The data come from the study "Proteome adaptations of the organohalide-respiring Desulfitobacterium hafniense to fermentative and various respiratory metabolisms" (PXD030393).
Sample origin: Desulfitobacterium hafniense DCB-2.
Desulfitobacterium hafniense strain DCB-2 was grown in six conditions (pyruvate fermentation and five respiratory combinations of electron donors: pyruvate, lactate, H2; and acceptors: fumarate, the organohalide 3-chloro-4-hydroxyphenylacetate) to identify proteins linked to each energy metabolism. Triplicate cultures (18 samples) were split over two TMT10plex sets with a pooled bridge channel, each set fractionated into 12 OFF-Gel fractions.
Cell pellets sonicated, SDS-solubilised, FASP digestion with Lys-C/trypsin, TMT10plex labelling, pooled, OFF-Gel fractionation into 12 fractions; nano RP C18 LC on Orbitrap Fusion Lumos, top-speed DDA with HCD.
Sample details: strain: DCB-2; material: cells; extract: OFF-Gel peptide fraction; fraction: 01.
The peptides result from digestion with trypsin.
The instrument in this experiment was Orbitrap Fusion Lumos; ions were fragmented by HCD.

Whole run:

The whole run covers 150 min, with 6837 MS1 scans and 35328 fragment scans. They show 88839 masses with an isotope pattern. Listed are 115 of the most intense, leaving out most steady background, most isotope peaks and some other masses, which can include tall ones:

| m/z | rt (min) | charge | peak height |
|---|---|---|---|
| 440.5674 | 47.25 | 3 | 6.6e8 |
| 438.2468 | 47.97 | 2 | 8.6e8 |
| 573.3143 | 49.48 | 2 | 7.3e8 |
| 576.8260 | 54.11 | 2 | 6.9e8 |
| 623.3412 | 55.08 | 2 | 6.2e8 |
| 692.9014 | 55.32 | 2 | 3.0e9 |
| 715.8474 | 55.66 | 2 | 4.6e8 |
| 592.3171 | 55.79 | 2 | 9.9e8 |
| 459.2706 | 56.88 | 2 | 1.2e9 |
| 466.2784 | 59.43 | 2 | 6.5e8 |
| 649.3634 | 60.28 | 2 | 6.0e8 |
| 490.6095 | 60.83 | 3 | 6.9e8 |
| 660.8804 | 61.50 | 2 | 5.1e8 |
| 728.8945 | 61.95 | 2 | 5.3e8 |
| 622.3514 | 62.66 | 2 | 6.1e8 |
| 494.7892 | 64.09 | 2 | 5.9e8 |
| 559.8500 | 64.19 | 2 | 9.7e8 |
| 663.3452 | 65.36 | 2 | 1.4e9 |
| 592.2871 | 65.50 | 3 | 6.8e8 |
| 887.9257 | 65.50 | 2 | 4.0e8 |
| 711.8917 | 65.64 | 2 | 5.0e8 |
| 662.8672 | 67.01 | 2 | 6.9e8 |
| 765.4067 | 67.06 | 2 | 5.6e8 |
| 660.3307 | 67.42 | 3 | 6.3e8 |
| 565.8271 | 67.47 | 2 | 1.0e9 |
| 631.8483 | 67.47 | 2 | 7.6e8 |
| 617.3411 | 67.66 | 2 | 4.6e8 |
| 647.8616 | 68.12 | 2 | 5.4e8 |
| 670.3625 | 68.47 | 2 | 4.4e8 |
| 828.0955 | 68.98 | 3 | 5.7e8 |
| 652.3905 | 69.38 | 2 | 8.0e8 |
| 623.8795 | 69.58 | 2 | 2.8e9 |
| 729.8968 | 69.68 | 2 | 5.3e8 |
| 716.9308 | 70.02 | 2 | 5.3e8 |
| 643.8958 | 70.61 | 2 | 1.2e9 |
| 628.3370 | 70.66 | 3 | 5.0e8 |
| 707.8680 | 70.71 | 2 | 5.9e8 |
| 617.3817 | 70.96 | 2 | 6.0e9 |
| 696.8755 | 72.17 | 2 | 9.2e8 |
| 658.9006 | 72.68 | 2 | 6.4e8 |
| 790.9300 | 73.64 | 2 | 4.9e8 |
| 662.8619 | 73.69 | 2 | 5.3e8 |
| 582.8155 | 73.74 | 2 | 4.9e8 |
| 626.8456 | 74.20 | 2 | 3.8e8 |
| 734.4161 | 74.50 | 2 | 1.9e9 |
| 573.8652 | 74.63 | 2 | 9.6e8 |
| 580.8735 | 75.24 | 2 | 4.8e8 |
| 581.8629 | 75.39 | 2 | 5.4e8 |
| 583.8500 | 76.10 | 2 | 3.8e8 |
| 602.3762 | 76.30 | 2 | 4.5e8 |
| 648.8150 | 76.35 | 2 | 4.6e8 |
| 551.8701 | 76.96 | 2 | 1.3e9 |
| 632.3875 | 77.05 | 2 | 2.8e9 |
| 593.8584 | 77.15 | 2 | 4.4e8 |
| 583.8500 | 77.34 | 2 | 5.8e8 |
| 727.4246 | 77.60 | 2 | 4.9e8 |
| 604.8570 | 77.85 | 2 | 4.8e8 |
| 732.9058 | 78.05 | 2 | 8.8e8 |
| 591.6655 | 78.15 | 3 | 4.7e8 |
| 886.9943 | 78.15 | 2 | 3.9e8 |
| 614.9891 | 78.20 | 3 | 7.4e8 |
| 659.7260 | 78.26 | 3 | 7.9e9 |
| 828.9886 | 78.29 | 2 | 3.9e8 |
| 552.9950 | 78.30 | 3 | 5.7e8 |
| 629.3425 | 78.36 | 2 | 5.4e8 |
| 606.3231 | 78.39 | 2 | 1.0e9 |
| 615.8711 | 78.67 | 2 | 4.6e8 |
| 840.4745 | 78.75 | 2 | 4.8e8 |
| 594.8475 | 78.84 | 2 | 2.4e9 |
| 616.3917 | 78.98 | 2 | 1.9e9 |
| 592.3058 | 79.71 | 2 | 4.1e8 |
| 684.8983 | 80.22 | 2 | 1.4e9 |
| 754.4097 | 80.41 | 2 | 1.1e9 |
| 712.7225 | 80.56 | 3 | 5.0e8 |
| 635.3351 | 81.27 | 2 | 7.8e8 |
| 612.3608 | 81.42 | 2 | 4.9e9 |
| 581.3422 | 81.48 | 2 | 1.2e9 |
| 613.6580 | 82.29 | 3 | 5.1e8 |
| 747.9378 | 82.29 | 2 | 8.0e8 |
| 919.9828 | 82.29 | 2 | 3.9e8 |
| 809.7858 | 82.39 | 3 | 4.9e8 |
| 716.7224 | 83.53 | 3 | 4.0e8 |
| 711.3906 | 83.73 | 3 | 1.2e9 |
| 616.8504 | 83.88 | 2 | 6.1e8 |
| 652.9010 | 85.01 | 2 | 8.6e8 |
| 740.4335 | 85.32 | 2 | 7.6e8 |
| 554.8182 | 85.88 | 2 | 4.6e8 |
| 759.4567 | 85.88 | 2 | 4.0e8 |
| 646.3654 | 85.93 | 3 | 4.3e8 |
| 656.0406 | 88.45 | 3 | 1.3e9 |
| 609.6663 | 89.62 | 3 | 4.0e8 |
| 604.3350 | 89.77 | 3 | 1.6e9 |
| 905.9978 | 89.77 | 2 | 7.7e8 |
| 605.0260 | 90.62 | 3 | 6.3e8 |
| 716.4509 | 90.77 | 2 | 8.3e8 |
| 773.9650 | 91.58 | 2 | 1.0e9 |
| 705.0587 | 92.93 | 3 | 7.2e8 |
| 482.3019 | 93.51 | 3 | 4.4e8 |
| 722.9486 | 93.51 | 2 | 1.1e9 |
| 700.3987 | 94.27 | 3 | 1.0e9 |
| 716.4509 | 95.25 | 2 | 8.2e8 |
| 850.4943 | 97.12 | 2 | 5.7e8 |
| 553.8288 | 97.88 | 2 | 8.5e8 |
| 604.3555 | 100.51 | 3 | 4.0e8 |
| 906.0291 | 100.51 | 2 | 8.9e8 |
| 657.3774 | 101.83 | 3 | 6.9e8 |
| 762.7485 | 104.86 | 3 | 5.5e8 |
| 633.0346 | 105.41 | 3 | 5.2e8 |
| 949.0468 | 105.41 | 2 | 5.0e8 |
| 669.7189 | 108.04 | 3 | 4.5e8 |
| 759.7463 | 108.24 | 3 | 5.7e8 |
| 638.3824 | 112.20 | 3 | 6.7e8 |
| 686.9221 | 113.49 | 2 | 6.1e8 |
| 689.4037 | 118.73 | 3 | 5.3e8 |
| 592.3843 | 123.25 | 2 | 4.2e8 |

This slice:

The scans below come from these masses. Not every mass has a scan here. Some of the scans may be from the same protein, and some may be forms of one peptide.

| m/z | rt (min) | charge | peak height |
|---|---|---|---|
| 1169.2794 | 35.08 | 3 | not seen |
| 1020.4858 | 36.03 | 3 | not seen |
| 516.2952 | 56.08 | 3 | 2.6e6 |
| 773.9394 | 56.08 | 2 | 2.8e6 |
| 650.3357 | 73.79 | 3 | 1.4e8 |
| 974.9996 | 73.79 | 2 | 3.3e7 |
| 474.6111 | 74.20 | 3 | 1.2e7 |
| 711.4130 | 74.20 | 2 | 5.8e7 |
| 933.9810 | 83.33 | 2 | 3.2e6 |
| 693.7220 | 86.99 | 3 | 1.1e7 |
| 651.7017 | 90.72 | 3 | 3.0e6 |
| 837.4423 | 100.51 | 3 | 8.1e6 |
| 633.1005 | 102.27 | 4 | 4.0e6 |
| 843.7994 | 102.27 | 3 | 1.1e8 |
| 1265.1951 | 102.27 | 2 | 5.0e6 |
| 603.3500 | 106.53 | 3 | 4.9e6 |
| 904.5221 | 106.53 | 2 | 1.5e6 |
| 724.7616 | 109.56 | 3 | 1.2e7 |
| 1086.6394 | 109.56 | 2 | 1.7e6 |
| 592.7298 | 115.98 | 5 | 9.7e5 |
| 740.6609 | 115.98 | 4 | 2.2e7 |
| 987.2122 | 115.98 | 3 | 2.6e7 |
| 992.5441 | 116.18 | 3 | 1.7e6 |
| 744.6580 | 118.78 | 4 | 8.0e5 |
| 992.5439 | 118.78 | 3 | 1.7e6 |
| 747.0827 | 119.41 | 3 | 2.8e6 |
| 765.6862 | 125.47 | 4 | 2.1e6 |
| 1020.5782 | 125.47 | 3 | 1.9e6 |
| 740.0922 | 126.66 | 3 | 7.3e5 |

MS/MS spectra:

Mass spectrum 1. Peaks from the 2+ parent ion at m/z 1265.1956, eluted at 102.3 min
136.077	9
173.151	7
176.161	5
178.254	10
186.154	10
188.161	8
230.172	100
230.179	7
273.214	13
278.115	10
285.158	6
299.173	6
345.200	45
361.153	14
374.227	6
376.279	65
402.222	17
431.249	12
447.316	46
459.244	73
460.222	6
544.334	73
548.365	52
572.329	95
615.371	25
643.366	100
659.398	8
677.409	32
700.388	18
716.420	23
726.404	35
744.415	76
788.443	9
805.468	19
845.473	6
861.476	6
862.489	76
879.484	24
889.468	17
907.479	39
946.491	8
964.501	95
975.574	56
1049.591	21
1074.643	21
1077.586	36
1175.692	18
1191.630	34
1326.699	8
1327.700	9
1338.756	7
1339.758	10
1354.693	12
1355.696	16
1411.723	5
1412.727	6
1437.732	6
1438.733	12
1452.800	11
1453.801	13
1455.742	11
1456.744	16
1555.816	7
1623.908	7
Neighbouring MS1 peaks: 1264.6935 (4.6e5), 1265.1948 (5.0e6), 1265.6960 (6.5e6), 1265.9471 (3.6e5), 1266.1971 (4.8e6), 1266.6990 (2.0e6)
Identified fragments: 643.366 is b5, 230.172 is whole tag, 572.329 is b4, 964.501 is b8, 744.415 is b6, 862.489 is y6, 459.244 is b3, 544.334 is a4, 376.279 is y1, 975.574 is y7, 548.365 is y3, 447.316 is y2, 345.200 is b1, 907.479 is b7, 1077.586 is b9, 726.404 is b6-H2O, 1191.630 is b10, 677.409 is y4, 615.371 is a5, 879.484 is a7, 716.420 is a6, 1074.643 is y8, 1049.591 is a9, 805.468 is y5, 1175.692 is y9, 889.468 is b7-H2O, 402.222 is b2, 1355.696 is b11 13C, 1456.744 is b12 13C, 1453.801 is y11 13C, 431.249 is a3, 1354.693 is b11, 1455.742 is b12, 1452.800 is y11, 1339.758 is y10 13C, 278.115 is internal NY, 136.077 is imm Y, 788.443 is y5-NH3, 1327.700 is a11 13C, 659.398 is y4-H2O, 1326.699 is a11, 946.491 is b8-H2O, 1338.756 is y10, 299.173 is internal LGQ, 285.158 is internal GIN, 374.227 is a2, 1437.732 is b12-H2O
Rank 1: (tmt)-DGGLATYGINYTVLGQETAK(tmt)
How sure: 99%
Source protein: ABC transporter substrate-binding protein (Dhaf_4553, B8FWQ6)

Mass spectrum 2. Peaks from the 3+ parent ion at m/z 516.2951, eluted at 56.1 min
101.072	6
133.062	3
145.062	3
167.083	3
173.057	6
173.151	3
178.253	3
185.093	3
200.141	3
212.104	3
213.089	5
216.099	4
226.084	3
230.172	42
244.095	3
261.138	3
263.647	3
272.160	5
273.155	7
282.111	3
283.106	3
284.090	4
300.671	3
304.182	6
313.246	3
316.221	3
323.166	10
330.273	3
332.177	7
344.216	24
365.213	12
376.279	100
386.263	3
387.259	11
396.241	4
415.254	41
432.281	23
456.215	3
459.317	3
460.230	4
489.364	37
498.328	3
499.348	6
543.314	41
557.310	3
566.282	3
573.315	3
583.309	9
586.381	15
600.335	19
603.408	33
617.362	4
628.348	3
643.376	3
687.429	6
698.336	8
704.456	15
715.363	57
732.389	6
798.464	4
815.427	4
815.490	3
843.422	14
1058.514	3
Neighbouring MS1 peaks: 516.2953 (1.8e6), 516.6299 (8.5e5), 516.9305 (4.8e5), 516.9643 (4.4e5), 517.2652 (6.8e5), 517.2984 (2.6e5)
Identified fragments: 376.279 is y1, 715.363 is b5, 230.172 is whole tag, 543.314 is b3, 415.254 is b2, 489.364 is y2, 603.408 is y3, 344.216 is b1, 600.335 is b4, 586.381 is y3-NH3, 704.456 is y4, 843.422 is b6, 387.259 is a2, 583.309 is b4-NH3, 698.336 is b5-NH3, 687.429 is y4-NH3, 173.057 is internal GD, 101.072 is imm Q, 815.427 is a6, 216.099 is internal TN, 815.490 is y5-NH3, 316.221 is a1, 244.095 is internal DQ, 145.062 is internal GD-CO, 1058.514 is b8
Rank 1: (tmt)-NAQGDQTNLK(tmt)
How sure: 99%
Source protein: ABC transporter substrate-binding protein (Dhaf_4553, B8FWQ6)

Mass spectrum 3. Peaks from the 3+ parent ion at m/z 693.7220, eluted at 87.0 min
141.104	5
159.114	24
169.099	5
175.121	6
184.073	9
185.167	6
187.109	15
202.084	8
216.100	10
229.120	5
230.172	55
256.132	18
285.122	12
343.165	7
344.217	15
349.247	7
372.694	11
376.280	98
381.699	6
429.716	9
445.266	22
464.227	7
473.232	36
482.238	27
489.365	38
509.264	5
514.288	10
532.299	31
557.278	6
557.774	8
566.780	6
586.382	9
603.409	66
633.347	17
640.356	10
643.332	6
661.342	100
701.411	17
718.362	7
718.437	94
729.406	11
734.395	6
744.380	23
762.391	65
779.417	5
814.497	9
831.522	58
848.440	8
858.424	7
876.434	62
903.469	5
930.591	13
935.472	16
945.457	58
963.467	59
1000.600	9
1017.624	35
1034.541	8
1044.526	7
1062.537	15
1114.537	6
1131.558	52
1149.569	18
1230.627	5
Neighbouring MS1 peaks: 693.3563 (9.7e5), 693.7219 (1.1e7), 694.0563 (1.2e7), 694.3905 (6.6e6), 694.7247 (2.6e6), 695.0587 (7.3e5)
Identified fragments: 661.342 is b4, 376.280 is y1, 718.437 is y4, 603.409 is y3, 762.391 is b5, 876.434 is b6, 963.467 is b7, 831.522 is y5, 945.457 is b7-H2O, 230.172 is whole tag, 1131.558 is b9-H2O, 489.365 is y2, 1017.624 is y7, 532.299 is b3, 159.114 is internal SV-CO, 744.380 is b5-H2O, 445.266 is b2, 1149.569 is b9, 633.347 is a4, 701.411 is y4-NH3, 935.472 is a7, 187.109 is internal SV, 344.217 is b1, 1062.537 is b8, 930.591 is y6, 514.288 is b3-H2O, 216.100 is internal TN, 814.497 is y5-NH3, 586.382 is y3-NH3, 184.073 is internal NS-H2O, 1000.600 is y7-NH3, 848.440 is a6, 202.084 is internal NS, 1034.541 is a8, 343.165 is internal IDN, 1044.526 is b8-H2O, 858.424 is b6-H2O, 643.332 is b4-H2O, 734.395 is a5, 169.099 is internal SV-H2O, 229.120 is internal ID, 1230.627 is b10-H2O
Rank 1: (tmt)-NTSETNSVSVIDNLK(tmt)
How sure: 99%
Source protein: ABC transporter substrate-binding protein (Dhaf_4553, B8FWQ6)

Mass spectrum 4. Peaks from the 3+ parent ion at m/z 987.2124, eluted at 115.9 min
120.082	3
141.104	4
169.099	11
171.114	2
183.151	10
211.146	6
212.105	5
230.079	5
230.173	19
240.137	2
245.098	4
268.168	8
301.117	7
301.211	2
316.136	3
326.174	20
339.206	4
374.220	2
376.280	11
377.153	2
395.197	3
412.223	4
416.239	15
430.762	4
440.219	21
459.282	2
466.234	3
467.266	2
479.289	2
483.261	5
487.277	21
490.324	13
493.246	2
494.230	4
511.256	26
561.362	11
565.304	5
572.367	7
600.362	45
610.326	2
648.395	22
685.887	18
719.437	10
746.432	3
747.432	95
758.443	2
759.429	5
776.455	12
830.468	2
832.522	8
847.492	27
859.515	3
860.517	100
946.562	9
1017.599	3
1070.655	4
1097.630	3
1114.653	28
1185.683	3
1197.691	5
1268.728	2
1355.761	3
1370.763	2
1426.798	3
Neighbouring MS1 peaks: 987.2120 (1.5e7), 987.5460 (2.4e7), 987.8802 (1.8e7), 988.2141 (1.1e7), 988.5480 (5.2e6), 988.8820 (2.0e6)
Identified fragments: 860.517 is b6, 747.432 is b5, 600.362 is b4, 1114.653 is y9, 847.492 is y6, 511.256 is internal PIDNA, 648.395 is y4, 440.219 is internal PIDN, 487.277 is b3, 326.174 is internal PID, 230.173 is whole tag, 416.239 is b2, 490.324 is y2, 776.455 is y5, 561.362 is y3, 376.280 is y1, 169.099 is internal PA, 183.151 is internal IP-CO, 719.437 is a5, 946.562 is y7, 832.522 is a6, 268.168 is internal PAV, 572.367 is a4, 301.117 is internal DNA, 211.146 is internal IP, 1197.691 is y10-CH4SO, 759.429 is y5-NH3, 230.079 is internal DN, 1070.655 is b8, 141.104 is internal PA-CO, 245.098 is internal M(ox)P, 339.206 is internal PAVA, 1185.683 is b9, 1017.599 is y8, 120.082 is imm F, 1097.630 is y9-NH3, 1355.761 is y12-CH4SO, 316.136 is internal AM(ox)P, 1426.798 is y13-CH4SO, 610.326 is internal PIDNAV, 1370.763 is b11, 301.211 is b1, 377.153 is internal ASAM(ox), 1268.728 is y11-CH4SO, 459.282 is a3, 830.468 is y6-NH3, 758.443 is y5-H2O, 467.266 is internal PAVAQ, 171.114 is internal AV
Rank 1: (tmt)-ADAIFIPIDNAVASAM(ox)PAVAQSANK(tmt)
How sure: 99%
Source protein: ABC transporter substrate-binding protein (Dhaf_4553, B8FWQ6)

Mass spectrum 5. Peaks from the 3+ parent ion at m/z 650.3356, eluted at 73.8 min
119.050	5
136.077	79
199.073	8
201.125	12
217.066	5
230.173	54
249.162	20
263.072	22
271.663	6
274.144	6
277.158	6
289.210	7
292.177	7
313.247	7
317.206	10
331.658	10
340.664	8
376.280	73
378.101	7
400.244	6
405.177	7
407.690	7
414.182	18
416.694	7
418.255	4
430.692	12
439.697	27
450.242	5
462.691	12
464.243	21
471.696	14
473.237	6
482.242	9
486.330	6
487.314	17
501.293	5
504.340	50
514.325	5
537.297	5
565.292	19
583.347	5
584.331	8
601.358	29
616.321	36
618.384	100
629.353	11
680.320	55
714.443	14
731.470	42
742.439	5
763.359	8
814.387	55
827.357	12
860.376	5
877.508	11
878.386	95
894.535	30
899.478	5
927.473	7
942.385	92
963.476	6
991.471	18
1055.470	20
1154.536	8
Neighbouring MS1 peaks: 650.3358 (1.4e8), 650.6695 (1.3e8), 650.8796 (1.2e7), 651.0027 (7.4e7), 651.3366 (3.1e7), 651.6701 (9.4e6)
Identified fragments: 618.384 is y3, 878.386 is b6-CH4SO, 942.385 is b6, 136.077 is imm Y, 376.280 is y1, 680.320 is b4, 230.173 is whole tag, 504.340 is y2, 731.470 is y4, 616.321 is b4-CH4SO, 894.535 is y5, 601.358 is y3-NH3, 263.072 is internal DM(ox), 464.243 is b2, 249.162 is internal IY-CO, 1055.470 is b7, 565.292 is b3, 991.471 is b7-CH4SO, 487.314 is y2-NH3, 714.443 is y4-NH3, 827.357 is b5, 877.508 is y5-NH3, 317.206 is b1, 1154.536 is b8-CH4SO, 763.359 is b5-CH4SO, 378.101 is internal DM(ox)D, 289.210 is a1, 486.330 is y2-H2O, 277.158 is internal IY, 400.244 is b2-CH4SO, 501.293 is b3-CH4SO, 537.297 is a3
Rank 1: (tmt)-SM(ox)TDM(ox)DIYLNQK(tmt)
How sure: 99%
Source protein: ABC transporter substrate-binding protein (Dhaf_4553, B8FWQ6)

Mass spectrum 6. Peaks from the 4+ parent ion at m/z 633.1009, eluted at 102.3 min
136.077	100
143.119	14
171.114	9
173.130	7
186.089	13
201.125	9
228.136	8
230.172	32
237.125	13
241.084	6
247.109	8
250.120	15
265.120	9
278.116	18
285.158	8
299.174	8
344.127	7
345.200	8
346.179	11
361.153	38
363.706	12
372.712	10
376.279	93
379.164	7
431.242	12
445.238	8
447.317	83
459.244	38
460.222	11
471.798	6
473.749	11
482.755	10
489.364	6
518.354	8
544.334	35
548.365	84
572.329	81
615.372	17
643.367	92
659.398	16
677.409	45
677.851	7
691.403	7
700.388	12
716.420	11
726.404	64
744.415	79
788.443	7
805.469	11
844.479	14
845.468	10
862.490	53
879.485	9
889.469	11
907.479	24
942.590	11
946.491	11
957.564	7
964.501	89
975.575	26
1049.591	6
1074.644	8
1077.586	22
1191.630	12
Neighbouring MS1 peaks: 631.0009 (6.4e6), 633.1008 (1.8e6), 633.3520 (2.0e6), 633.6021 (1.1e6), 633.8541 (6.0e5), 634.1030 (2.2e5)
Same neutral mass as scan 1, at another charge and at about the same time. Recurring here: that scan's y1, y2, y3, y4, y5, y6, y7 and y8.
Identified fragments: 136.077 is imm Y, 376.279 is y1, 643.367 is b5, 964.501 is b8, 548.365 is y3, 447.317 is y2, 572.329 is b4, 744.415 is b6, 726.404 is b6-H2O, 862.490 is y6, 677.409 is y4, 361.153 is internal NYT-H2O, 459.244 is b3, 544.334 is a4, 230.172 is whole tag, 975.575 is y7, 907.479 is b7, 1077.586 is b9, 278.116 is internal NY, 615.372 is a5, 659.398 is y4-H2O, 250.120 is internal NY-CO, 844.479 is y6-H2O, 143.119 is internal GL-CO, 186.089 is internal GQ, 237.125 is internal TY-CO, 1191.630 is b10, 716.420 is a6, 889.469 is b7-H2O, 805.469 is y5, 946.491 is b8-H2O, 845.468 is y6-NH3, 171.114 is internal GL, 265.120 is internal TY, 201.125 is internal TV, 879.485 is a7, 228.136 is internal IN, 247.109 is internal TY-H2O, 345.200 is b1, 299.174 is internal LGQ, 285.158 is internal GIN, 1074.644 is y8, 173.130 is internal TV-CO, 957.564 is y7-H2O, 788.443 is y5-NH3, 379.164 is internal NYT, 1049.591 is a9
Rank 1: (tmt)-DGGLATYGINYTVLGQETAK(tmt)
How sure: 99%
Source protein: ABC transporter substrate-binding protein (Dhaf_4553, B8FWQ6)

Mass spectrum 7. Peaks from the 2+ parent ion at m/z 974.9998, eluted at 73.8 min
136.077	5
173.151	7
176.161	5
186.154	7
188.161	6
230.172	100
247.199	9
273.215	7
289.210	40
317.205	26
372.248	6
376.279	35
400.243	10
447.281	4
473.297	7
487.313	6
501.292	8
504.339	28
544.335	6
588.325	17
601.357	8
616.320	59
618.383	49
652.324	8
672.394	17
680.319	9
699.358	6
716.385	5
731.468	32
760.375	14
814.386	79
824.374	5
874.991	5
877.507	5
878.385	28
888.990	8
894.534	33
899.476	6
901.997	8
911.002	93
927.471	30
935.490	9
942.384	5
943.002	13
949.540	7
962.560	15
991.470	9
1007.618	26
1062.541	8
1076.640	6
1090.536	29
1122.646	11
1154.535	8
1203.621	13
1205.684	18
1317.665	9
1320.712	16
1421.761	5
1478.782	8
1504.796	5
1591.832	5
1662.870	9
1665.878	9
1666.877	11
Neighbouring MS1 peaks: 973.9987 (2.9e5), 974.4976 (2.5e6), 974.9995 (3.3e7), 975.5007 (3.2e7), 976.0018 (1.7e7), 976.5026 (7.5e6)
The same neutral mass as scan 5, in a different charge state and at about the same time. Recurring here: that scan's b1, b4, b6, y1, y2, y3, y4 and y5.
Identified fragments: 230.172 is whole tag, 616.320 is b4-CH4SO, 618.383 is y3, 289.210 is a1, 376.279 is y1, 894.534 is y5, 731.468 is y4, 504.339 is y2, 878.385 is b6-CH4SO, 1007.618 is y6, 317.205 is b1, 1205.684 is y8-CH4SO, 1320.712 is y9-CH4SO, 943.002 is parent-CH4SO²⁺, 1122.646 is y7, 400.243 is b2-CH4SO, 680.319 is b4, 991.470 is b7-CH4SO, 601.357 is y3-NH3, 1154.535 is b8-CH4SO, 501.292 is b3-CH4SO, 652.324 is a4, 487.313 is y2-NH3, 136.077 is imm Y, 1421.761 is y10-CH4SO, 877.507 is y5-NH3, 942.384 is b6
Rank 1: (tmt)-SM(ox)TDM(ox)DIYLNQK(tmt)
How sure: 99%
Source protein: ABC transporter substrate-binding protein (Dhaf_4553, B8FWQ6)

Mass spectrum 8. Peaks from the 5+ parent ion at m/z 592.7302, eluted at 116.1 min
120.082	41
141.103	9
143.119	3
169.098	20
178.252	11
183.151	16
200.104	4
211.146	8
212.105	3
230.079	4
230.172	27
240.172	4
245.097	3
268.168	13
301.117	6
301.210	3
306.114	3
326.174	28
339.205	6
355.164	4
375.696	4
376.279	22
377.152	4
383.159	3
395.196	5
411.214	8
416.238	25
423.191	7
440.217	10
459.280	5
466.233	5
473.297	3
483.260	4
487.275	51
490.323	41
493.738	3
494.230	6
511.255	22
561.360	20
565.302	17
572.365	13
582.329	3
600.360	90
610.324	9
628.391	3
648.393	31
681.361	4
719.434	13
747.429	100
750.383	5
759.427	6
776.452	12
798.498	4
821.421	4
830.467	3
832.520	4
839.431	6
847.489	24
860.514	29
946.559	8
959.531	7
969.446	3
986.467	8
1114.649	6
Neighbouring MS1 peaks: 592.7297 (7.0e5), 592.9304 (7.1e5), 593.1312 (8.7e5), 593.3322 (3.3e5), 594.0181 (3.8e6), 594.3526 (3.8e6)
The same neutral mass as scan 4, at another charge and at about the same time. Recurring here: scan 4's y1, y2, y3, y4, y5, y6, y7 and y9.
Identified fragments: 747.429 is b5, 600.360 is b4, 487.275 is b3, 490.323 is y2, 120.082 is imm F, 648.393 is y4, 860.514 is b6, 326.174 is internal PID, 230.172 is whole tag, 416.238 is b2, 847.489 is y6, 511.255 is internal PIDNA, 376.279 is y1, 169.098 is internal PA, 561.360 is y3, 183.151 is internal IP-CO, 572.365 is a4, 719.434 is a5, 268.168 is internal PAV, 776.452 is y5, 440.217 is internal PIDN, 610.324 is internal PIDNAV, 141.103 is internal PA-CO, 946.559 is y7, 211.146 is internal IP, 339.205 is internal PAVA, 1114.649 is y9, 301.117 is internal DNA, 759.427 is y5-NH3, 459.280 is a3, 230.079 is internal DN, 832.520 is a6, 377.152 is internal ASAM(ox), 200.104 is internal AQ, 245.097 is internal M(ox)P, 473.297 is y2-NH3, 301.210 is b1, 306.114 is internal SAM(ox), 830.467 is y6-NH3
Rank 1: (tmt)-ADAIFIPIDNAVASAM(ox)PAVAQSANK(tmt)
How sure: 99%
Source protein: ABC transporter substrate-binding protein (Dhaf_4553, B8FWQ6)

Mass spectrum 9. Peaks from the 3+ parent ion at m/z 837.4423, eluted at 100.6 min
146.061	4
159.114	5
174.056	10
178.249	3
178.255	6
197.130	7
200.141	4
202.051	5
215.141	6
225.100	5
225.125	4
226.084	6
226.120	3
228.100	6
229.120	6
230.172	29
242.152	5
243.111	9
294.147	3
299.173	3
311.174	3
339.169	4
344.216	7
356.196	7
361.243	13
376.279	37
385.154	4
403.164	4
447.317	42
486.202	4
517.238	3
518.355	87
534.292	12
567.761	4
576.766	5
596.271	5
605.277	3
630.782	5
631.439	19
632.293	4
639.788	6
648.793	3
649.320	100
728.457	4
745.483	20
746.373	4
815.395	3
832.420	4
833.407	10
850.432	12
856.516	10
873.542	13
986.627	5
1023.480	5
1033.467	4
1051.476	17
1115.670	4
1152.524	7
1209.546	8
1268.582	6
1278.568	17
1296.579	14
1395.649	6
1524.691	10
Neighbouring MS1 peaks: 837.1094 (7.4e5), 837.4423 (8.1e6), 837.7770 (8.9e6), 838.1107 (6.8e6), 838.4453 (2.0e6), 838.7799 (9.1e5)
Identified fragments: nothing assigned
Rank 1: not identified

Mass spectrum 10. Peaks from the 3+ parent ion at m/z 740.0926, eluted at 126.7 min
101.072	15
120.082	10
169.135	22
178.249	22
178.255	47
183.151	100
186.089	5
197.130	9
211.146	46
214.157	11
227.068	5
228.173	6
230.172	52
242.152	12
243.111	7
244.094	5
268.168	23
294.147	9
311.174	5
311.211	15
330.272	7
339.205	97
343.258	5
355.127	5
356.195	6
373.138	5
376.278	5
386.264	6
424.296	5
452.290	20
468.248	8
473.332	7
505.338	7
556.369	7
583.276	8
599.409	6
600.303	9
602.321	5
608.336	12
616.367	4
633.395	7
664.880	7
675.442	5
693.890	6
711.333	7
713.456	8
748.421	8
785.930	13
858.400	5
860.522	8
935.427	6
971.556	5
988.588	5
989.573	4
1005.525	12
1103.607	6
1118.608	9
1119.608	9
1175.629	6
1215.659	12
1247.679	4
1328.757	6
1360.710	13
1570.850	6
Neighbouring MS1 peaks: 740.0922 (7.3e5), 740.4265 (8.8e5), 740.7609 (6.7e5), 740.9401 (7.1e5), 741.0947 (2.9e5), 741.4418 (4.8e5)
Identified fragments: nothing assigned
Rank 1: unassigned

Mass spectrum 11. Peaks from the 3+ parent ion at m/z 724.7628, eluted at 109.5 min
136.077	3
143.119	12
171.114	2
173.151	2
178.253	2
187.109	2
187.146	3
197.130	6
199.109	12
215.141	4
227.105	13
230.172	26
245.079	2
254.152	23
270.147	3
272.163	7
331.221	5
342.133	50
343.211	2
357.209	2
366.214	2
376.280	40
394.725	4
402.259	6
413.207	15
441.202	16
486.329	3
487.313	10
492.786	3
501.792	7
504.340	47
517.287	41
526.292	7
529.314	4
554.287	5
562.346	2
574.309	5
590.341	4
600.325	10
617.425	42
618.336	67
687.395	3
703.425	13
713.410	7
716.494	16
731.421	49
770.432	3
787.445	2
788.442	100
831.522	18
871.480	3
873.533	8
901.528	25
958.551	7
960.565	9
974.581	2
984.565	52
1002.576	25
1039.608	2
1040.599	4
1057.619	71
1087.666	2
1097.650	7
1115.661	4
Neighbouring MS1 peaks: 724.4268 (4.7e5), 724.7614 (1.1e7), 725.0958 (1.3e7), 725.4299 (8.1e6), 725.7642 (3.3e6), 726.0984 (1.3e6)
Identified fragments: 788.442 is b6, 1057.619 is y7, 618.336 is b4, 984.565 is b8-H2O, 342.133 is internal PED, 731.421 is b5, 504.340 is y2, 617.425 is y3, 517.287 is b3, 376.280 is y1, 230.172 is whole tag, 901.528 is b7, 1002.576 is b8, 254.152 is internal TIG-H2O, 831.522 is y5, 441.202 is internal PEDV, 716.494 is y4, 227.105 is internal PE, 703.425 is a5, 199.109 is internal PE-CO, 143.119 is internal IG-CO, 487.313 is y2-NH3, 600.325 is b4-H2O, 960.565 is y6, 873.533 is a7, 272.163 is internal TIG, 713.410 is b5-H2O, 1097.650 is b9-H2O, 197.130 is internal TI-H2O, 402.259 is b2, 331.221 is b1, 554.287 is internal PEDVL, 590.341 is a4, 1115.661 is b9, 529.314 is y7²⁺, 215.141 is internal TI, 1040.599 is y7-NH3, 187.146 is internal TI-CO, 486.329 is y2-H2O, 770.432 is b6-H2O, 1039.608 is y7-H2O, 974.581 is a8, 245.079 is internal ED, 171.114 is internal IG, 1087.666 is a9
Rank 1: (tmt)-TADTIGITIPEDVLQK(tmt)
How sure: 99%
Source protein: ABC transporter substrate-binding protein (Dhaf_4553, B8FWQ6)

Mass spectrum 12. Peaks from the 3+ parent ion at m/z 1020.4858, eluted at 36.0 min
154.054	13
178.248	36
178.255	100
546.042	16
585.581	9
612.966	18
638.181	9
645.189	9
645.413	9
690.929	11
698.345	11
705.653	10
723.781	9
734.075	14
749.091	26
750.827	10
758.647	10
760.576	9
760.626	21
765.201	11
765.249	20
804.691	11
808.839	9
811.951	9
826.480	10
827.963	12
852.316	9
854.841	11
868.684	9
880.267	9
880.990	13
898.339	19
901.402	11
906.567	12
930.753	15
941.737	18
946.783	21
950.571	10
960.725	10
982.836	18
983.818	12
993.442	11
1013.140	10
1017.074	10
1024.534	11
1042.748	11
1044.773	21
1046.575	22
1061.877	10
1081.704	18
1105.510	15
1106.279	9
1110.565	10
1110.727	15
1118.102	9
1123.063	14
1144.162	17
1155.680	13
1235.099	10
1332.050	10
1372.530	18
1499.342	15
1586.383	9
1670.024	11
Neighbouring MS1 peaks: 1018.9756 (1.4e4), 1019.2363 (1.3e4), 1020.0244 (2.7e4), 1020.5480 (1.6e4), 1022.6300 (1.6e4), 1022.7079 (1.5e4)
Identified fragments: nothing assigned
Rank 1: unassigned

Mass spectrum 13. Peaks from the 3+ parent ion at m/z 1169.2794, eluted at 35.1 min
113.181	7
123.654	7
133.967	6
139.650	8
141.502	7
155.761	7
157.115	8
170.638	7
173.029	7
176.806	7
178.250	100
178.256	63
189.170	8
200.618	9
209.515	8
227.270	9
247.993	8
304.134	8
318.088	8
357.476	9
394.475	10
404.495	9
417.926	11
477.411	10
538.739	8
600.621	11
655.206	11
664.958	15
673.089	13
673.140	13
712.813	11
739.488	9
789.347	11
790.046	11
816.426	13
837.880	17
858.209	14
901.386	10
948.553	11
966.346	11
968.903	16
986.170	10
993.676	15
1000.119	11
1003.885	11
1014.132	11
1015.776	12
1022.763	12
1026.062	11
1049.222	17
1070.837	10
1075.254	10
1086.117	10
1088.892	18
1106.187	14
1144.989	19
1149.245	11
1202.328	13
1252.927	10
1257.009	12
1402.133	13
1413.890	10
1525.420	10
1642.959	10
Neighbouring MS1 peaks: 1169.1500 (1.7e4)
Identified fragments: nothing assigned
Rank 1: no peptide assigned

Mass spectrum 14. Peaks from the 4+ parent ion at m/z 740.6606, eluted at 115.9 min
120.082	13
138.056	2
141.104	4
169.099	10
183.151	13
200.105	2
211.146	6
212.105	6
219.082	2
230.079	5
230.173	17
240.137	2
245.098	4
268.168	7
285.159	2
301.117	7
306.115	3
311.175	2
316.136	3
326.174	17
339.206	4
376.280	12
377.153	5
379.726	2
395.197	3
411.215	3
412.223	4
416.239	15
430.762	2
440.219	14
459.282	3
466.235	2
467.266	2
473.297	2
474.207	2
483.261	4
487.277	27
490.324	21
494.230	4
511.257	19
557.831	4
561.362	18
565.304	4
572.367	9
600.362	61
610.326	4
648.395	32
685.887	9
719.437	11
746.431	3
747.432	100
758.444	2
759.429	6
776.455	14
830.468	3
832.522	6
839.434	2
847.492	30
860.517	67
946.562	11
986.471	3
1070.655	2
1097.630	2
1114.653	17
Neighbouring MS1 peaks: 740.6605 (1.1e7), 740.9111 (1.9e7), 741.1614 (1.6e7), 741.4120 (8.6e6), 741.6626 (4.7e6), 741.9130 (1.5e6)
The same neutral mass as scan 8, at another charge and at about the same time. The peaks in common include scan 8's y1, y2, y3, y4, y5, y6, y7 and y9.
Identified fragments: 747.432 is b5, 860.517 is b6, 600.362 is b4, 648.395 is y4, 847.492 is y6, 487.277 is b3, 490.324 is y2, 511.257 is internal PIDNA, 561.362 is y3, 1114.653 is y9, 326.174 is internal PID, 230.173 is whole tag, 416.239 is b2, 440.219 is internal PIDN, 776.455 is y5, 120.082 is imm F, 183.151 is internal IP-CO, 376.280 is y1, 719.437 is a5, 946.562 is y7, 169.099 is internal PA, 572.367 is a4, 268.168 is internal PAV, 301.117 is internal DNA, 832.522 is a6, 759.429 is y5-NH3, 211.146 is internal IP, 377.153 is internal ASAM(ox), 230.079 is internal DN, 141.104 is internal PA-CO, 339.206 is internal PAVA, 245.098 is internal M(ox)P, 610.326 is internal PIDNAV, 557.831 is y9²⁺, 830.468 is y6-NH3, 316.136 is internal AM(ox)P, 459.282 is a3, 306.115 is internal SAM(ox), 758.444 is y5-H2O, 1070.655 is b8, 379.726 is y5-H2O²⁺, 473.297 is y2-NH3, 219.082 is internal AM(ox), 200.105 is internal AQ, 285.159 is internal NAV, 1097.630 is y9-NH3, 467.266 is internal PAVAQ
Rank 1: (tmt)-ADAIFIPIDNAVASAM(ox)PAVAQSANK(tmt)
How sure: 99%
Source protein: ABC transporter substrate-binding protein (Dhaf_4553, B8FWQ6)

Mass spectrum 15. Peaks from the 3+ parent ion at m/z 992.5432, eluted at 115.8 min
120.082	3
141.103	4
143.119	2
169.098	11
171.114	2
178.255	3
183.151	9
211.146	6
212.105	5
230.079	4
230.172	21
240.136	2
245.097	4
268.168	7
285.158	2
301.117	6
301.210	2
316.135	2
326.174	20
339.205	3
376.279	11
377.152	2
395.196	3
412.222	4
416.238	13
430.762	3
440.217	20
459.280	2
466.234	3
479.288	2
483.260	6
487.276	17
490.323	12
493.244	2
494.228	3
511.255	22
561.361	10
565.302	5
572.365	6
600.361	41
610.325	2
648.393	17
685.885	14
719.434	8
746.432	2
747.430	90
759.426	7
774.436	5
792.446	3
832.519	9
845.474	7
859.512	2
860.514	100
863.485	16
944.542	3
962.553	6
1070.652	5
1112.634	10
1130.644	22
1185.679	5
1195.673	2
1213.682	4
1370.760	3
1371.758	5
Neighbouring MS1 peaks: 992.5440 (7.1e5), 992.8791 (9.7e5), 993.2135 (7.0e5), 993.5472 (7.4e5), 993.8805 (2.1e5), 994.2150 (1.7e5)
Identified fragments: nothing assigned
Rank 1: unassigned

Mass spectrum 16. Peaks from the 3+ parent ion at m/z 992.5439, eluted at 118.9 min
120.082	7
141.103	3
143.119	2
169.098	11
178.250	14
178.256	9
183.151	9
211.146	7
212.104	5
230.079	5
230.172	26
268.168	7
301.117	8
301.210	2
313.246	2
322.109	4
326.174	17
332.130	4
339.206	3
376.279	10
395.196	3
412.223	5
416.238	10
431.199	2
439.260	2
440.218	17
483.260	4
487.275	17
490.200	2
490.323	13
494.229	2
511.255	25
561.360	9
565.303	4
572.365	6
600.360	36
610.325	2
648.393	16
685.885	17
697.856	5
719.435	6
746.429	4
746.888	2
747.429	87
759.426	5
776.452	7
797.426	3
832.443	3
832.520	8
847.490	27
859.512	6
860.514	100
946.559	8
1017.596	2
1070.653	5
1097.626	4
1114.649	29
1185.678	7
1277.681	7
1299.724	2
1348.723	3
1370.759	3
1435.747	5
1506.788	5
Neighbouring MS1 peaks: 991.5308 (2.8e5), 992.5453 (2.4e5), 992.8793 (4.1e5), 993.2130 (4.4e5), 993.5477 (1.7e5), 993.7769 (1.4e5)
Relative to scan 4, the neutral mass is about 15.99 Da heavier. Shared peaks include that scan's y2, y3, y4, y5, y6, y7, y8 and y9.
Identified fragments: 860.514 is b6, 747.429 is b5, 600.360 is b4, 1114.649 is y9, 847.490 is y6, 230.172 is whole tag, 511.255 is internal PIDNA, 440.218 is internal PIDN, 326.174 is internal PID, 487.275 is b3, 648.393 is y4, 490.323 is y2, 169.098 is internal PA, 376.279 is y1, 416.238 is b2, 561.360 is y3, 183.151 is internal IP-CO, 946.559 is y7, 301.117 is internal DNA, 832.520 is a6, 211.146 is internal IP, 776.452 is y5, 120.082 is imm F, 268.168 is internal PAV, 1185.678 is b9, 1277.681 is y10, 719.435 is a5, 572.365 is a4, 1435.747 is y12, 230.079 is internal DN, 759.426 is y5-NH3, 1506.788 is y13, 1070.653 is b8, 322.109 is internal SAM(diox), 332.130 is internal AM(diox)P, 1097.626 is y9-NH3, 339.206 is internal PAVA, 141.103 is internal PA-CO, 1370.759 is b11, 1348.723 is y11, 610.325 is internal PIDNAV, 301.210 is b1, 431.199 is internal M(diox)PAV, 1017.596 is y8, 1299.724 is b10, 439.260 is internal IPID
Rank 1: (tmt)-ADAIFIPIDNAVASAM(diox)PAVAQSANK(tmt)
How sure: 90%
Source protein: ABC transporter substrate-binding protein (Dhaf_4553, B8FWQ6)

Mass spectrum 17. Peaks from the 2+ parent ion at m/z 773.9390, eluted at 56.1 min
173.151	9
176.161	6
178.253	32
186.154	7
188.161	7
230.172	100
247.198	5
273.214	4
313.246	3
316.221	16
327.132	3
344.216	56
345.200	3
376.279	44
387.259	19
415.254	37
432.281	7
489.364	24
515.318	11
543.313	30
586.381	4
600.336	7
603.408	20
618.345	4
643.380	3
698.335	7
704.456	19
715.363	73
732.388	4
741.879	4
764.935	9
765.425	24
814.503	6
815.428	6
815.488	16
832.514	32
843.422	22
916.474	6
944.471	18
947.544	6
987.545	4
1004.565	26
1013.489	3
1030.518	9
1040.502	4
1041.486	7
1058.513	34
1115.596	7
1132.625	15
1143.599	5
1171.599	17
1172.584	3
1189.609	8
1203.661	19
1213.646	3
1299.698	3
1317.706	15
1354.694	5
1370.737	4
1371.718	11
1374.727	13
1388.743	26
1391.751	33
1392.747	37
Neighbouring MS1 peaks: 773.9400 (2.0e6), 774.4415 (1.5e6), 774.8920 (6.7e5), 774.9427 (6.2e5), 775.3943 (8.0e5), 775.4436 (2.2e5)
The same neutral mass as scan 2, in a different charge state and at about the same time. Recurring here: that scan's b4, b5, b6, b8, y1, y2, y3 and y4.
Identified fragments: 230.172 is whole tag, 715.363 is b5, 344.216 is b1, 376.279 is y1, 415.254 is b2, 1058.513 is b8, 832.514 is y5, 543.313 is b3, 1004.565 is y7, 765.425 is parent-NH3²⁺, 489.364 is y2, 843.422 is b6, 603.408 is y3, 1203.661 is y9, 704.456 is y4, 387.259 is a2, 944.471 is b7, 1171.599 is b9, 316.221 is a1, 815.488 is y5-NH3, 1132.625 is y8, 515.318 is a3, 1030.518 is a8, 764.935 is parent-H2O²⁺, 1041.486 is b8-NH3, 698.335 is b5-NH3, 1115.596 is y8-NH3, 600.336 is b4, 947.544 is y6, 815.428 is a6, 916.474 is a7, 814.503 is y5-H2O, 1143.599 is a9, 1040.502 is b8-H2O, 987.545 is y7-NH3, 586.381 is y3-NH3
Rank 1: (tmt)-NAQGDQTNLK(tmt)
How sure: 99%
Source protein: ABC transporter substrate-binding protein (Dhaf_4553, B8FWQ6)

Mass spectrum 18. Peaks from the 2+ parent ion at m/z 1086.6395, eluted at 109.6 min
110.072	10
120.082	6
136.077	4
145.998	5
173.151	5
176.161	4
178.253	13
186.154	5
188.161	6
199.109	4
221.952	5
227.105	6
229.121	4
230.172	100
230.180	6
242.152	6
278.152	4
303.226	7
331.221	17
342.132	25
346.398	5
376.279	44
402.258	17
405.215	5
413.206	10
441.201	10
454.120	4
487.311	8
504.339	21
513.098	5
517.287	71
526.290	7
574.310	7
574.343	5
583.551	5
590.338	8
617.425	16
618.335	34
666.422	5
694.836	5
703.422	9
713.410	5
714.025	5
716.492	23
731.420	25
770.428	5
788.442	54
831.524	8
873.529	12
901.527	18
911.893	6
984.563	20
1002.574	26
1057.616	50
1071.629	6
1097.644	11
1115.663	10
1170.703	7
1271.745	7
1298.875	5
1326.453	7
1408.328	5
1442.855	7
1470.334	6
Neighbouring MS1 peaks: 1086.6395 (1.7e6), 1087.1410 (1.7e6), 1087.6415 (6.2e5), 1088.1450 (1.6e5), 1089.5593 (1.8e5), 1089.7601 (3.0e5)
Same neutral mass as scan 11, in a different charge state and at about the same time. The peaks in common include that scan's b8, b9, y1, y2, y3, y4, y5 and y7.
Identified fragments: 230.172 is whole tag, 517.287 is b3, 788.442 is b6, 1057.616 is y7, 376.279 is y1, 618.335 is b4, 1002.574 is b8, 731.420 is b5, 342.132 is internal PED, 716.492 is y4, 504.339 is y2, 984.563 is b8-H2O, 901.527 is b7, 402.258 is b2, 331.221 is b1, 617.425 is y3, 873.529 is a7, 1097.644 is b9-H2O, 1115.663 is b9, 441.201 is internal PEDV, 703.422 is a5, 831.524 is y5, 487.311 is y2-NH3, 590.338 is a4, 303.226 is a1, 1271.745 is y9, 1170.703 is y8, 242.152 is internal LQ, 227.105 is internal PE, 770.428 is b6-H2O, 713.410 is b5-H2O, 199.109 is internal PE-CO
Rank 1: (tmt)-TADTIGITIPEDVLQK(tmt)
How sure: 99%
Source protein: ABC transporter substrate-binding protein (Dhaf_4553, B8FWQ6)

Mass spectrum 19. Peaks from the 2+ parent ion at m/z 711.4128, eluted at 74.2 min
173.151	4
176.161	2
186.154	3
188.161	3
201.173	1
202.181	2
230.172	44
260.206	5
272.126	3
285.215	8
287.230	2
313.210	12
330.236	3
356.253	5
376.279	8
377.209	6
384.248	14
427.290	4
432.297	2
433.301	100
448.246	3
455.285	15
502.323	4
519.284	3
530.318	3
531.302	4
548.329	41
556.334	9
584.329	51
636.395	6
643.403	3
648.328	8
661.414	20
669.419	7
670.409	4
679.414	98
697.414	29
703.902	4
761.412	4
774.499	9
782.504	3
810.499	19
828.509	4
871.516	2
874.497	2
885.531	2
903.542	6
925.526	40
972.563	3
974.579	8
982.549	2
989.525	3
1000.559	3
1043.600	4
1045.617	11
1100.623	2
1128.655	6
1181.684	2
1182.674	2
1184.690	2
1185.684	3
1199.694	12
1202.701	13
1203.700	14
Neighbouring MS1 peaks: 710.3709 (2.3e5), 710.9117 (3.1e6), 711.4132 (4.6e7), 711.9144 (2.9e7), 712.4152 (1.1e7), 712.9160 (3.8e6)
Identified fragments: 433.301 is y2, 679.414 is parent-CH4SO²⁺, 584.329 is b4-CH4SO, 230.172 is whole tag, 548.329 is y3, 925.526 is b7-CH4SO, 697.414 is b5-CH4SO, 661.414 is y4, 810.499 is b6-CH4SO, 455.285 is b3-CH4SO, 384.248 is b2-CH4SO, 1045.617 is y8, 774.499 is y5, 974.579 is y7, 376.279 is y1, 648.328 is b4, 903.542 is y6, 377.209 is b1, 761.412 is b5, 531.302 is y3-NH3, 448.246 is b2, 643.403 is y4-H2O, 989.525 is b7, 272.126 is internal AAE, 530.318 is y3-H2O, 519.284 is b3, 982.549 is b8-CH4SO, 874.497 is b6, 885.531 is y6-H2O
Rank 1: (tmt)-M(ox)AAEILN(deam)GK(tmt)
How sure: 99%
Source protein: ABC transporter substrate-binding protein (Dhaf_4553, B8FWQ6)

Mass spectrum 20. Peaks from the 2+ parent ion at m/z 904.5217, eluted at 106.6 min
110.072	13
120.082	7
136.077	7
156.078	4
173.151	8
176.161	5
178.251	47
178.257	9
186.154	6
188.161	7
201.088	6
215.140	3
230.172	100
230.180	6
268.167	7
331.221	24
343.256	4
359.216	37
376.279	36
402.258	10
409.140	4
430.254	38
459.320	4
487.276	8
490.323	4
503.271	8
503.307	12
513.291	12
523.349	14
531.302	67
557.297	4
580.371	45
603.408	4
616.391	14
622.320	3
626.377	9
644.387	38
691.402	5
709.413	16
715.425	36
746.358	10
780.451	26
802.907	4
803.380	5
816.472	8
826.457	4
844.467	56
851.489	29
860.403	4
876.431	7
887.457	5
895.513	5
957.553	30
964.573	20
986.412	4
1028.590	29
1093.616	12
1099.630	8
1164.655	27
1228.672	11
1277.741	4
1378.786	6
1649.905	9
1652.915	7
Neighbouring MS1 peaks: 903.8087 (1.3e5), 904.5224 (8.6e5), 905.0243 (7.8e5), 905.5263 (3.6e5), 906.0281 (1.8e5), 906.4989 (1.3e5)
Identified fragments: 230.172 is whole tag, 531.302 is b3, 844.467 is b6, 580.371 is y3, 644.387 is b4, 430.254 is b2, 359.216 is b1, 376.279 is y1, 715.425 is b5, 957.553 is b7, 1028.590 is b8, 851.489 is y6, 1164.655 is y9, 780.451 is y5, 331.221 is a1, 964.573 is y7, 709.413 is y4, 616.391 is a4, 523.349 is y2, 1093.616 is y8, 513.291 is b3-H2O, 503.307 is a3, 1228.672 is b10, 402.258 is a2, 626.377 is b4-H2O, 1099.630 is b9, 816.472 is a6, 120.082 is imm F, 201.088 is internal AE, 1378.786 is y11, 691.402 is y4-H2O, 895.513 is parent-H2O²⁺, 826.457 is b6-H2O, 1277.741 is y10, 215.140 is internal TI
Rank 1: (tmt)-EATIAELAAQ(deam)GFK(tmt)
How sure: 99%
Source protein: ABC transporter substrate-binding protein (Dhaf_4553, B8FWQ6)

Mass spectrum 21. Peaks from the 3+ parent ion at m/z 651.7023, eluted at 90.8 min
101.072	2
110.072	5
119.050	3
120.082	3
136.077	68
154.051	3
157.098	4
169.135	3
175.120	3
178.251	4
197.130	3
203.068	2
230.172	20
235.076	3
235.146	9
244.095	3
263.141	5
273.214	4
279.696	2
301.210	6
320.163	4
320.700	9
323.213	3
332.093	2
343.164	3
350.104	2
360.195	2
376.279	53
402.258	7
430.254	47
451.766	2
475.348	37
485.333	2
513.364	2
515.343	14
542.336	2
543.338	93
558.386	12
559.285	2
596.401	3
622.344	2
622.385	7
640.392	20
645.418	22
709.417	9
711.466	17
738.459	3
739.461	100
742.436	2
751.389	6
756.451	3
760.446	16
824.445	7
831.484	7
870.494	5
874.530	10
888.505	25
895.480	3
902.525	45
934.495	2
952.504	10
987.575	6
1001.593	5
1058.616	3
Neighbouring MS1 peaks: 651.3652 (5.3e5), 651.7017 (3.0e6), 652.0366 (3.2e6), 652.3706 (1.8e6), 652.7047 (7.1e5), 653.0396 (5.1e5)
Identified fragments: 739.461 is b5, 543.338 is b3, 136.077 is imm Y, 376.279 is y1, 430.254 is b2, 902.525 is b6, 475.348 is y2, 888.505 is y7-CH4SO, 645.418 is y4-CH4SO, 230.172 is whole tag, 640.392 is b4, 711.466 is a5, 760.446 is y5-CH4SO, 515.343 is a3, 558.386 is y3-CH4SO, 874.530 is a6, 952.504 is y7, 709.417 is y4, 235.146 is internal VY-CO, 622.385 is y3, 831.484 is y6-CH4SO, 402.258 is a2, 824.445 is y5, 301.210 is b1, 987.575 is y8-CH4SO, 1001.593 is b7, 263.141 is internal VY, 273.214 is a1, 320.163 is internal YVG, 157.098 is internal VG, 1058.616 is b8, 343.164 is internal VGAD, 197.130 is internal PV, 244.095 is internal GAD, 169.135 is internal PV-CO, 235.076 is internal SM(ox), 895.480 is y6, 203.068 is internal DS, 350.104 is internal DSM(ox), 360.195 is internal PVY, 332.093 is internal DSM(ox)-H2O, 934.495 is y7-H2O
Rank 1: (tmt)-AQ(deam)IPVYVGADSM(ox)VK(tmt)
How sure: 99%
Source protein: ABC transporter substrate-binding protein (Dhaf_4553, B8FWQ6)

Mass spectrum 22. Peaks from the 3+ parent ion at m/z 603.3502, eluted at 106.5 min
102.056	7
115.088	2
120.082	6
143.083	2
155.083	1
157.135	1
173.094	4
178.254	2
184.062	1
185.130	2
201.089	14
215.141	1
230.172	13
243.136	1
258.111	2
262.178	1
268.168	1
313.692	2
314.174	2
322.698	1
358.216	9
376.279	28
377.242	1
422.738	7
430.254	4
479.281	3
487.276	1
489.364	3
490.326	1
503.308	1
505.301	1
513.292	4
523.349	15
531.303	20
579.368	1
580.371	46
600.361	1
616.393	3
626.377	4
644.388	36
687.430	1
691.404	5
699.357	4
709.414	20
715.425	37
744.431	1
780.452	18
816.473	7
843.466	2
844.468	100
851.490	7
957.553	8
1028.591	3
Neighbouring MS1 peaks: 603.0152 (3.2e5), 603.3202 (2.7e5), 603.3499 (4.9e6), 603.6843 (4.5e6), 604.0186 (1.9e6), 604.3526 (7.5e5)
The same neutral mass as scan 20, in a different charge state and at about the same time. The peaks in common include that scan's b7, b8, y1, y2, y3, y4, y5 and y6.
Identified fragments: 844.468 is b6, 580.371 is y3, 715.425 is b5, 644.388 is b4, 376.279 is y1, 531.303 is b3, 709.414 is y4, 780.452 is y5, 523.349 is y2, 201.089 is internal AE, 230.172 is whole tag, 957.553 is b7, 851.490 is y6, 102.056 is imm E, 816.473 is a6, 120.082 is imm F, 691.404 is y4-H2O, 626.377 is b4-H2O, 430.254 is b2, 513.292 is b3-H2O, 173.094 is internal AT, 616.393 is a4, 1028.591 is b8, 185.130 is internal IA, 143.083 is internal AA, 115.088 is internal AA-CO, 314.174 is internal IAE, 258.111 is internal AQ(deam)G, 157.135 is internal IA-CO, 687.430 is a5, 503.308 is a3, 215.141 is internal TI, 243.136 is internal EL, 262.178 is y2²⁺, 155.083 is internal AT-H2O
Rank 1: (tmt)-EATIAELAAQ(deam)GFK(tmt)
How sure: 99%
Source protein: ABC transporter substrate-binding protein (Dhaf_4553, B8FWQ6)

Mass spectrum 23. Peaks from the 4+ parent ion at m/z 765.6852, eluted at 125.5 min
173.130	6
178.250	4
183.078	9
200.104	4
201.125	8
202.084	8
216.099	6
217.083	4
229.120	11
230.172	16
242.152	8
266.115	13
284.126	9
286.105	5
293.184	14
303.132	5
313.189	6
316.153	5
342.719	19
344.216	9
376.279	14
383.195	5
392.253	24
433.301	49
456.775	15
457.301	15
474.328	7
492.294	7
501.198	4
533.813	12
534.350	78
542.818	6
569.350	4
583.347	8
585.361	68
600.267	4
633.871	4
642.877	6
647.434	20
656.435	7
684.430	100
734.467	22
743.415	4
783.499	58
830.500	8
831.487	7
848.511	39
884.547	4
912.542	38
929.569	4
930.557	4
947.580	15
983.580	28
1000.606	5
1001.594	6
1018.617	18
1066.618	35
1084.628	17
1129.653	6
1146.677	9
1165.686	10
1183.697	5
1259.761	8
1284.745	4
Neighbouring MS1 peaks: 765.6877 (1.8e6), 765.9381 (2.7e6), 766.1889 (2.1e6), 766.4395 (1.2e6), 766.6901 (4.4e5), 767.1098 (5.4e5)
Identified fragments: 684.430 is b4, 534.350 is y3, 585.361 is b3, 783.499 is b5, 433.301 is y2, 848.511 is y6, 912.542 is b6, 1066.618 is b8-H2O, 983.580 is b7, 734.467 is y5, 647.434 is y4, 1018.617 is y8, 1084.628 is b8, 230.172 is whole tag, 947.580 is y7, 457.301 is b2, 376.279 is y1, 229.120 is internal VE, 1165.686 is b9-H2O, 1146.677 is y9, 344.216 is b1, 242.152 is internal IQ, 202.084 is internal NS, 201.125 is internal TV, 1259.761 is y10, 830.500 is y6-H2O, 831.487 is y6-NH3, 656.435 is a4, 173.130 is internal TV-CO, 313.189 is internal LQA, 1001.594 is y8-NH3, 216.099 is internal TN, 1129.653 is y9-NH3, 1183.697 is b9, 303.132 is internal TNS, 316.153 is internal SEV, 1000.606 is y8-H2O, 929.569 is y7-H2O, 1284.745 is b10, 217.083 is internal SE, 884.547 is a6, 200.104 is internal QA, 930.557 is y7-NH3
Rank 1: (tmt)-NIQVVEATVTNSSEVLQAVNSLTGK(tmt)
How sure: 99%
Source protein: ABC transporter substrate-binding protein (Dhaf_4553, B8FWQ6)

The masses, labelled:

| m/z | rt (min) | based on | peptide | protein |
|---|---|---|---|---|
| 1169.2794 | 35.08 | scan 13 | no label | - |
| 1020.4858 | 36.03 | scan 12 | no label | - |
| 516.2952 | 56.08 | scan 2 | (tmt)-NAQGDQTNLK(tmt) | ABC transporter substrate-binding protein (B8FWQ6) |
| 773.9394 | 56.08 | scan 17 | (tmt)-NAQGDQTNLK(tmt) | ABC transporter substrate-binding protein (B8FWQ6) |
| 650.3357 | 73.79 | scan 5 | (tmt)-SM(ox)TDM(ox)DIYLNQK(tmt) | ABC transporter substrate-binding protein (B8FWQ6) |
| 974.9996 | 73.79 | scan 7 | (tmt)-SM(ox)TDM(ox)DIYLNQK(tmt) | ABC transporter substrate-binding protein (B8FWQ6) |
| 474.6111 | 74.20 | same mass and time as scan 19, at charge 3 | (tmt)-M(ox)AAEILN(deam)GK(tmt) | ABC transporter substrate-binding protein (B8FWQ6) |
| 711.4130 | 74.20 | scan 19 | (tmt)-M(ox)AAEILN(deam)GK(tmt) | ABC transporter substrate-binding protein (B8FWQ6) |
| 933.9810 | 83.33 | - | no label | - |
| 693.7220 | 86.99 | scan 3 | (tmt)-NTSETNSVSVIDNLK(tmt) | ABC transporter substrate-binding protein (B8FWQ6) |
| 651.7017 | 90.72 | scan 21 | (tmt)-AQ(deam)IPVYVGADSM(ox)VK(tmt) | ABC transporter substrate-binding protein (B8FWQ6) |
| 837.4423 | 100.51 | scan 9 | no label | - |
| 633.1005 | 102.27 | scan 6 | (tmt)-DGGLATYGINYTVLGQETAK(tmt) | ABC transporter substrate-binding protein (B8FWQ6) |
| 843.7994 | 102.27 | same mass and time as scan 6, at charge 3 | (tmt)-DGGLATYGINYTVLGQETAK(tmt) | ABC transporter substrate-binding protein (B8FWQ6) |
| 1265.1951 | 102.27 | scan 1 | (tmt)-DGGLATYGINYTVLGQETAK(tmt) | ABC transporter substrate-binding protein (B8FWQ6) |
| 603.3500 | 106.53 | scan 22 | (tmt)-EATIAELAAQ(deam)GFK(tmt) | ABC transporter substrate-binding protein (B8FWQ6) |
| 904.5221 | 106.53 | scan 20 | (tmt)-EATIAELAAQ(deam)GFK(tmt) | ABC transporter substrate-binding protein (B8FWQ6) |
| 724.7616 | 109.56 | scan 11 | (tmt)-TADTIGITIPEDVLQK(tmt) | ABC transporter substrate-binding protein (B8FWQ6) |
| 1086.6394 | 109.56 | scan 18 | (tmt)-TADTIGITIPEDVLQK(tmt) | ABC transporter substrate-binding protein (B8FWQ6) |
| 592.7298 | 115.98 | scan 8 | (tmt)-ADAIFIPIDNAVASAM(ox)PAVAQSANK(tmt) | ABC transporter substrate-binding protein (B8FWQ6) |
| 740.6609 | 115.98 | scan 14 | (tmt)-ADAIFIPIDNAVASAM(ox)PAVAQSANK(tmt) | ABC transporter substrate-binding protein (B8FWQ6) |
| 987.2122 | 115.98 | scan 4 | (tmt)-ADAIFIPIDNAVASAM(ox)PAVAQSANK(tmt) | ABC transporter substrate-binding protein (B8FWQ6) |
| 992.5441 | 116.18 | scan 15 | no label | - |
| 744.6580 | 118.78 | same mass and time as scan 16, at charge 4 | (tmt)-ADAIFIPIDNAVASAM(diox)PAVAQSANK(tmt) | ABC transporter substrate-binding protein (B8FWQ6) |
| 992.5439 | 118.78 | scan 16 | (tmt)-ADAIFIPIDNAVASAM(diox)PAVAQSANK(tmt) | ABC transporter substrate-binding protein (B8FWQ6) |
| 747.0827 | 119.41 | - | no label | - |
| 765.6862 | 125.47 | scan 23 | (tmt)-NIQVVEATVTNSSEVLQAVNSLTGK(tmt) | ABC transporter substrate-binding protein (B8FWQ6) |
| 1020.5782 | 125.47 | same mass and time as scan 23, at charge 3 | (tmt)-NIQVVEATVTNSSEVLQAVNSLTGK(tmt) | ABC transporter substrate-binding protein (B8FWQ6) |
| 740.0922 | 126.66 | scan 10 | no label | - |

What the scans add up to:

- Scans 1, 2, 3, 4, 5, 6, 7, 8, 11, 14, 16, 17, 18, 19, 20, 21, 22 and 23: 10 peptides of ABC transporter substrate-binding protein (Dhaf_4553, B8FWQ6). These scans cover residues 52-64, 75-84, 173-187, 194-286 and 295-322 of its 329 residues.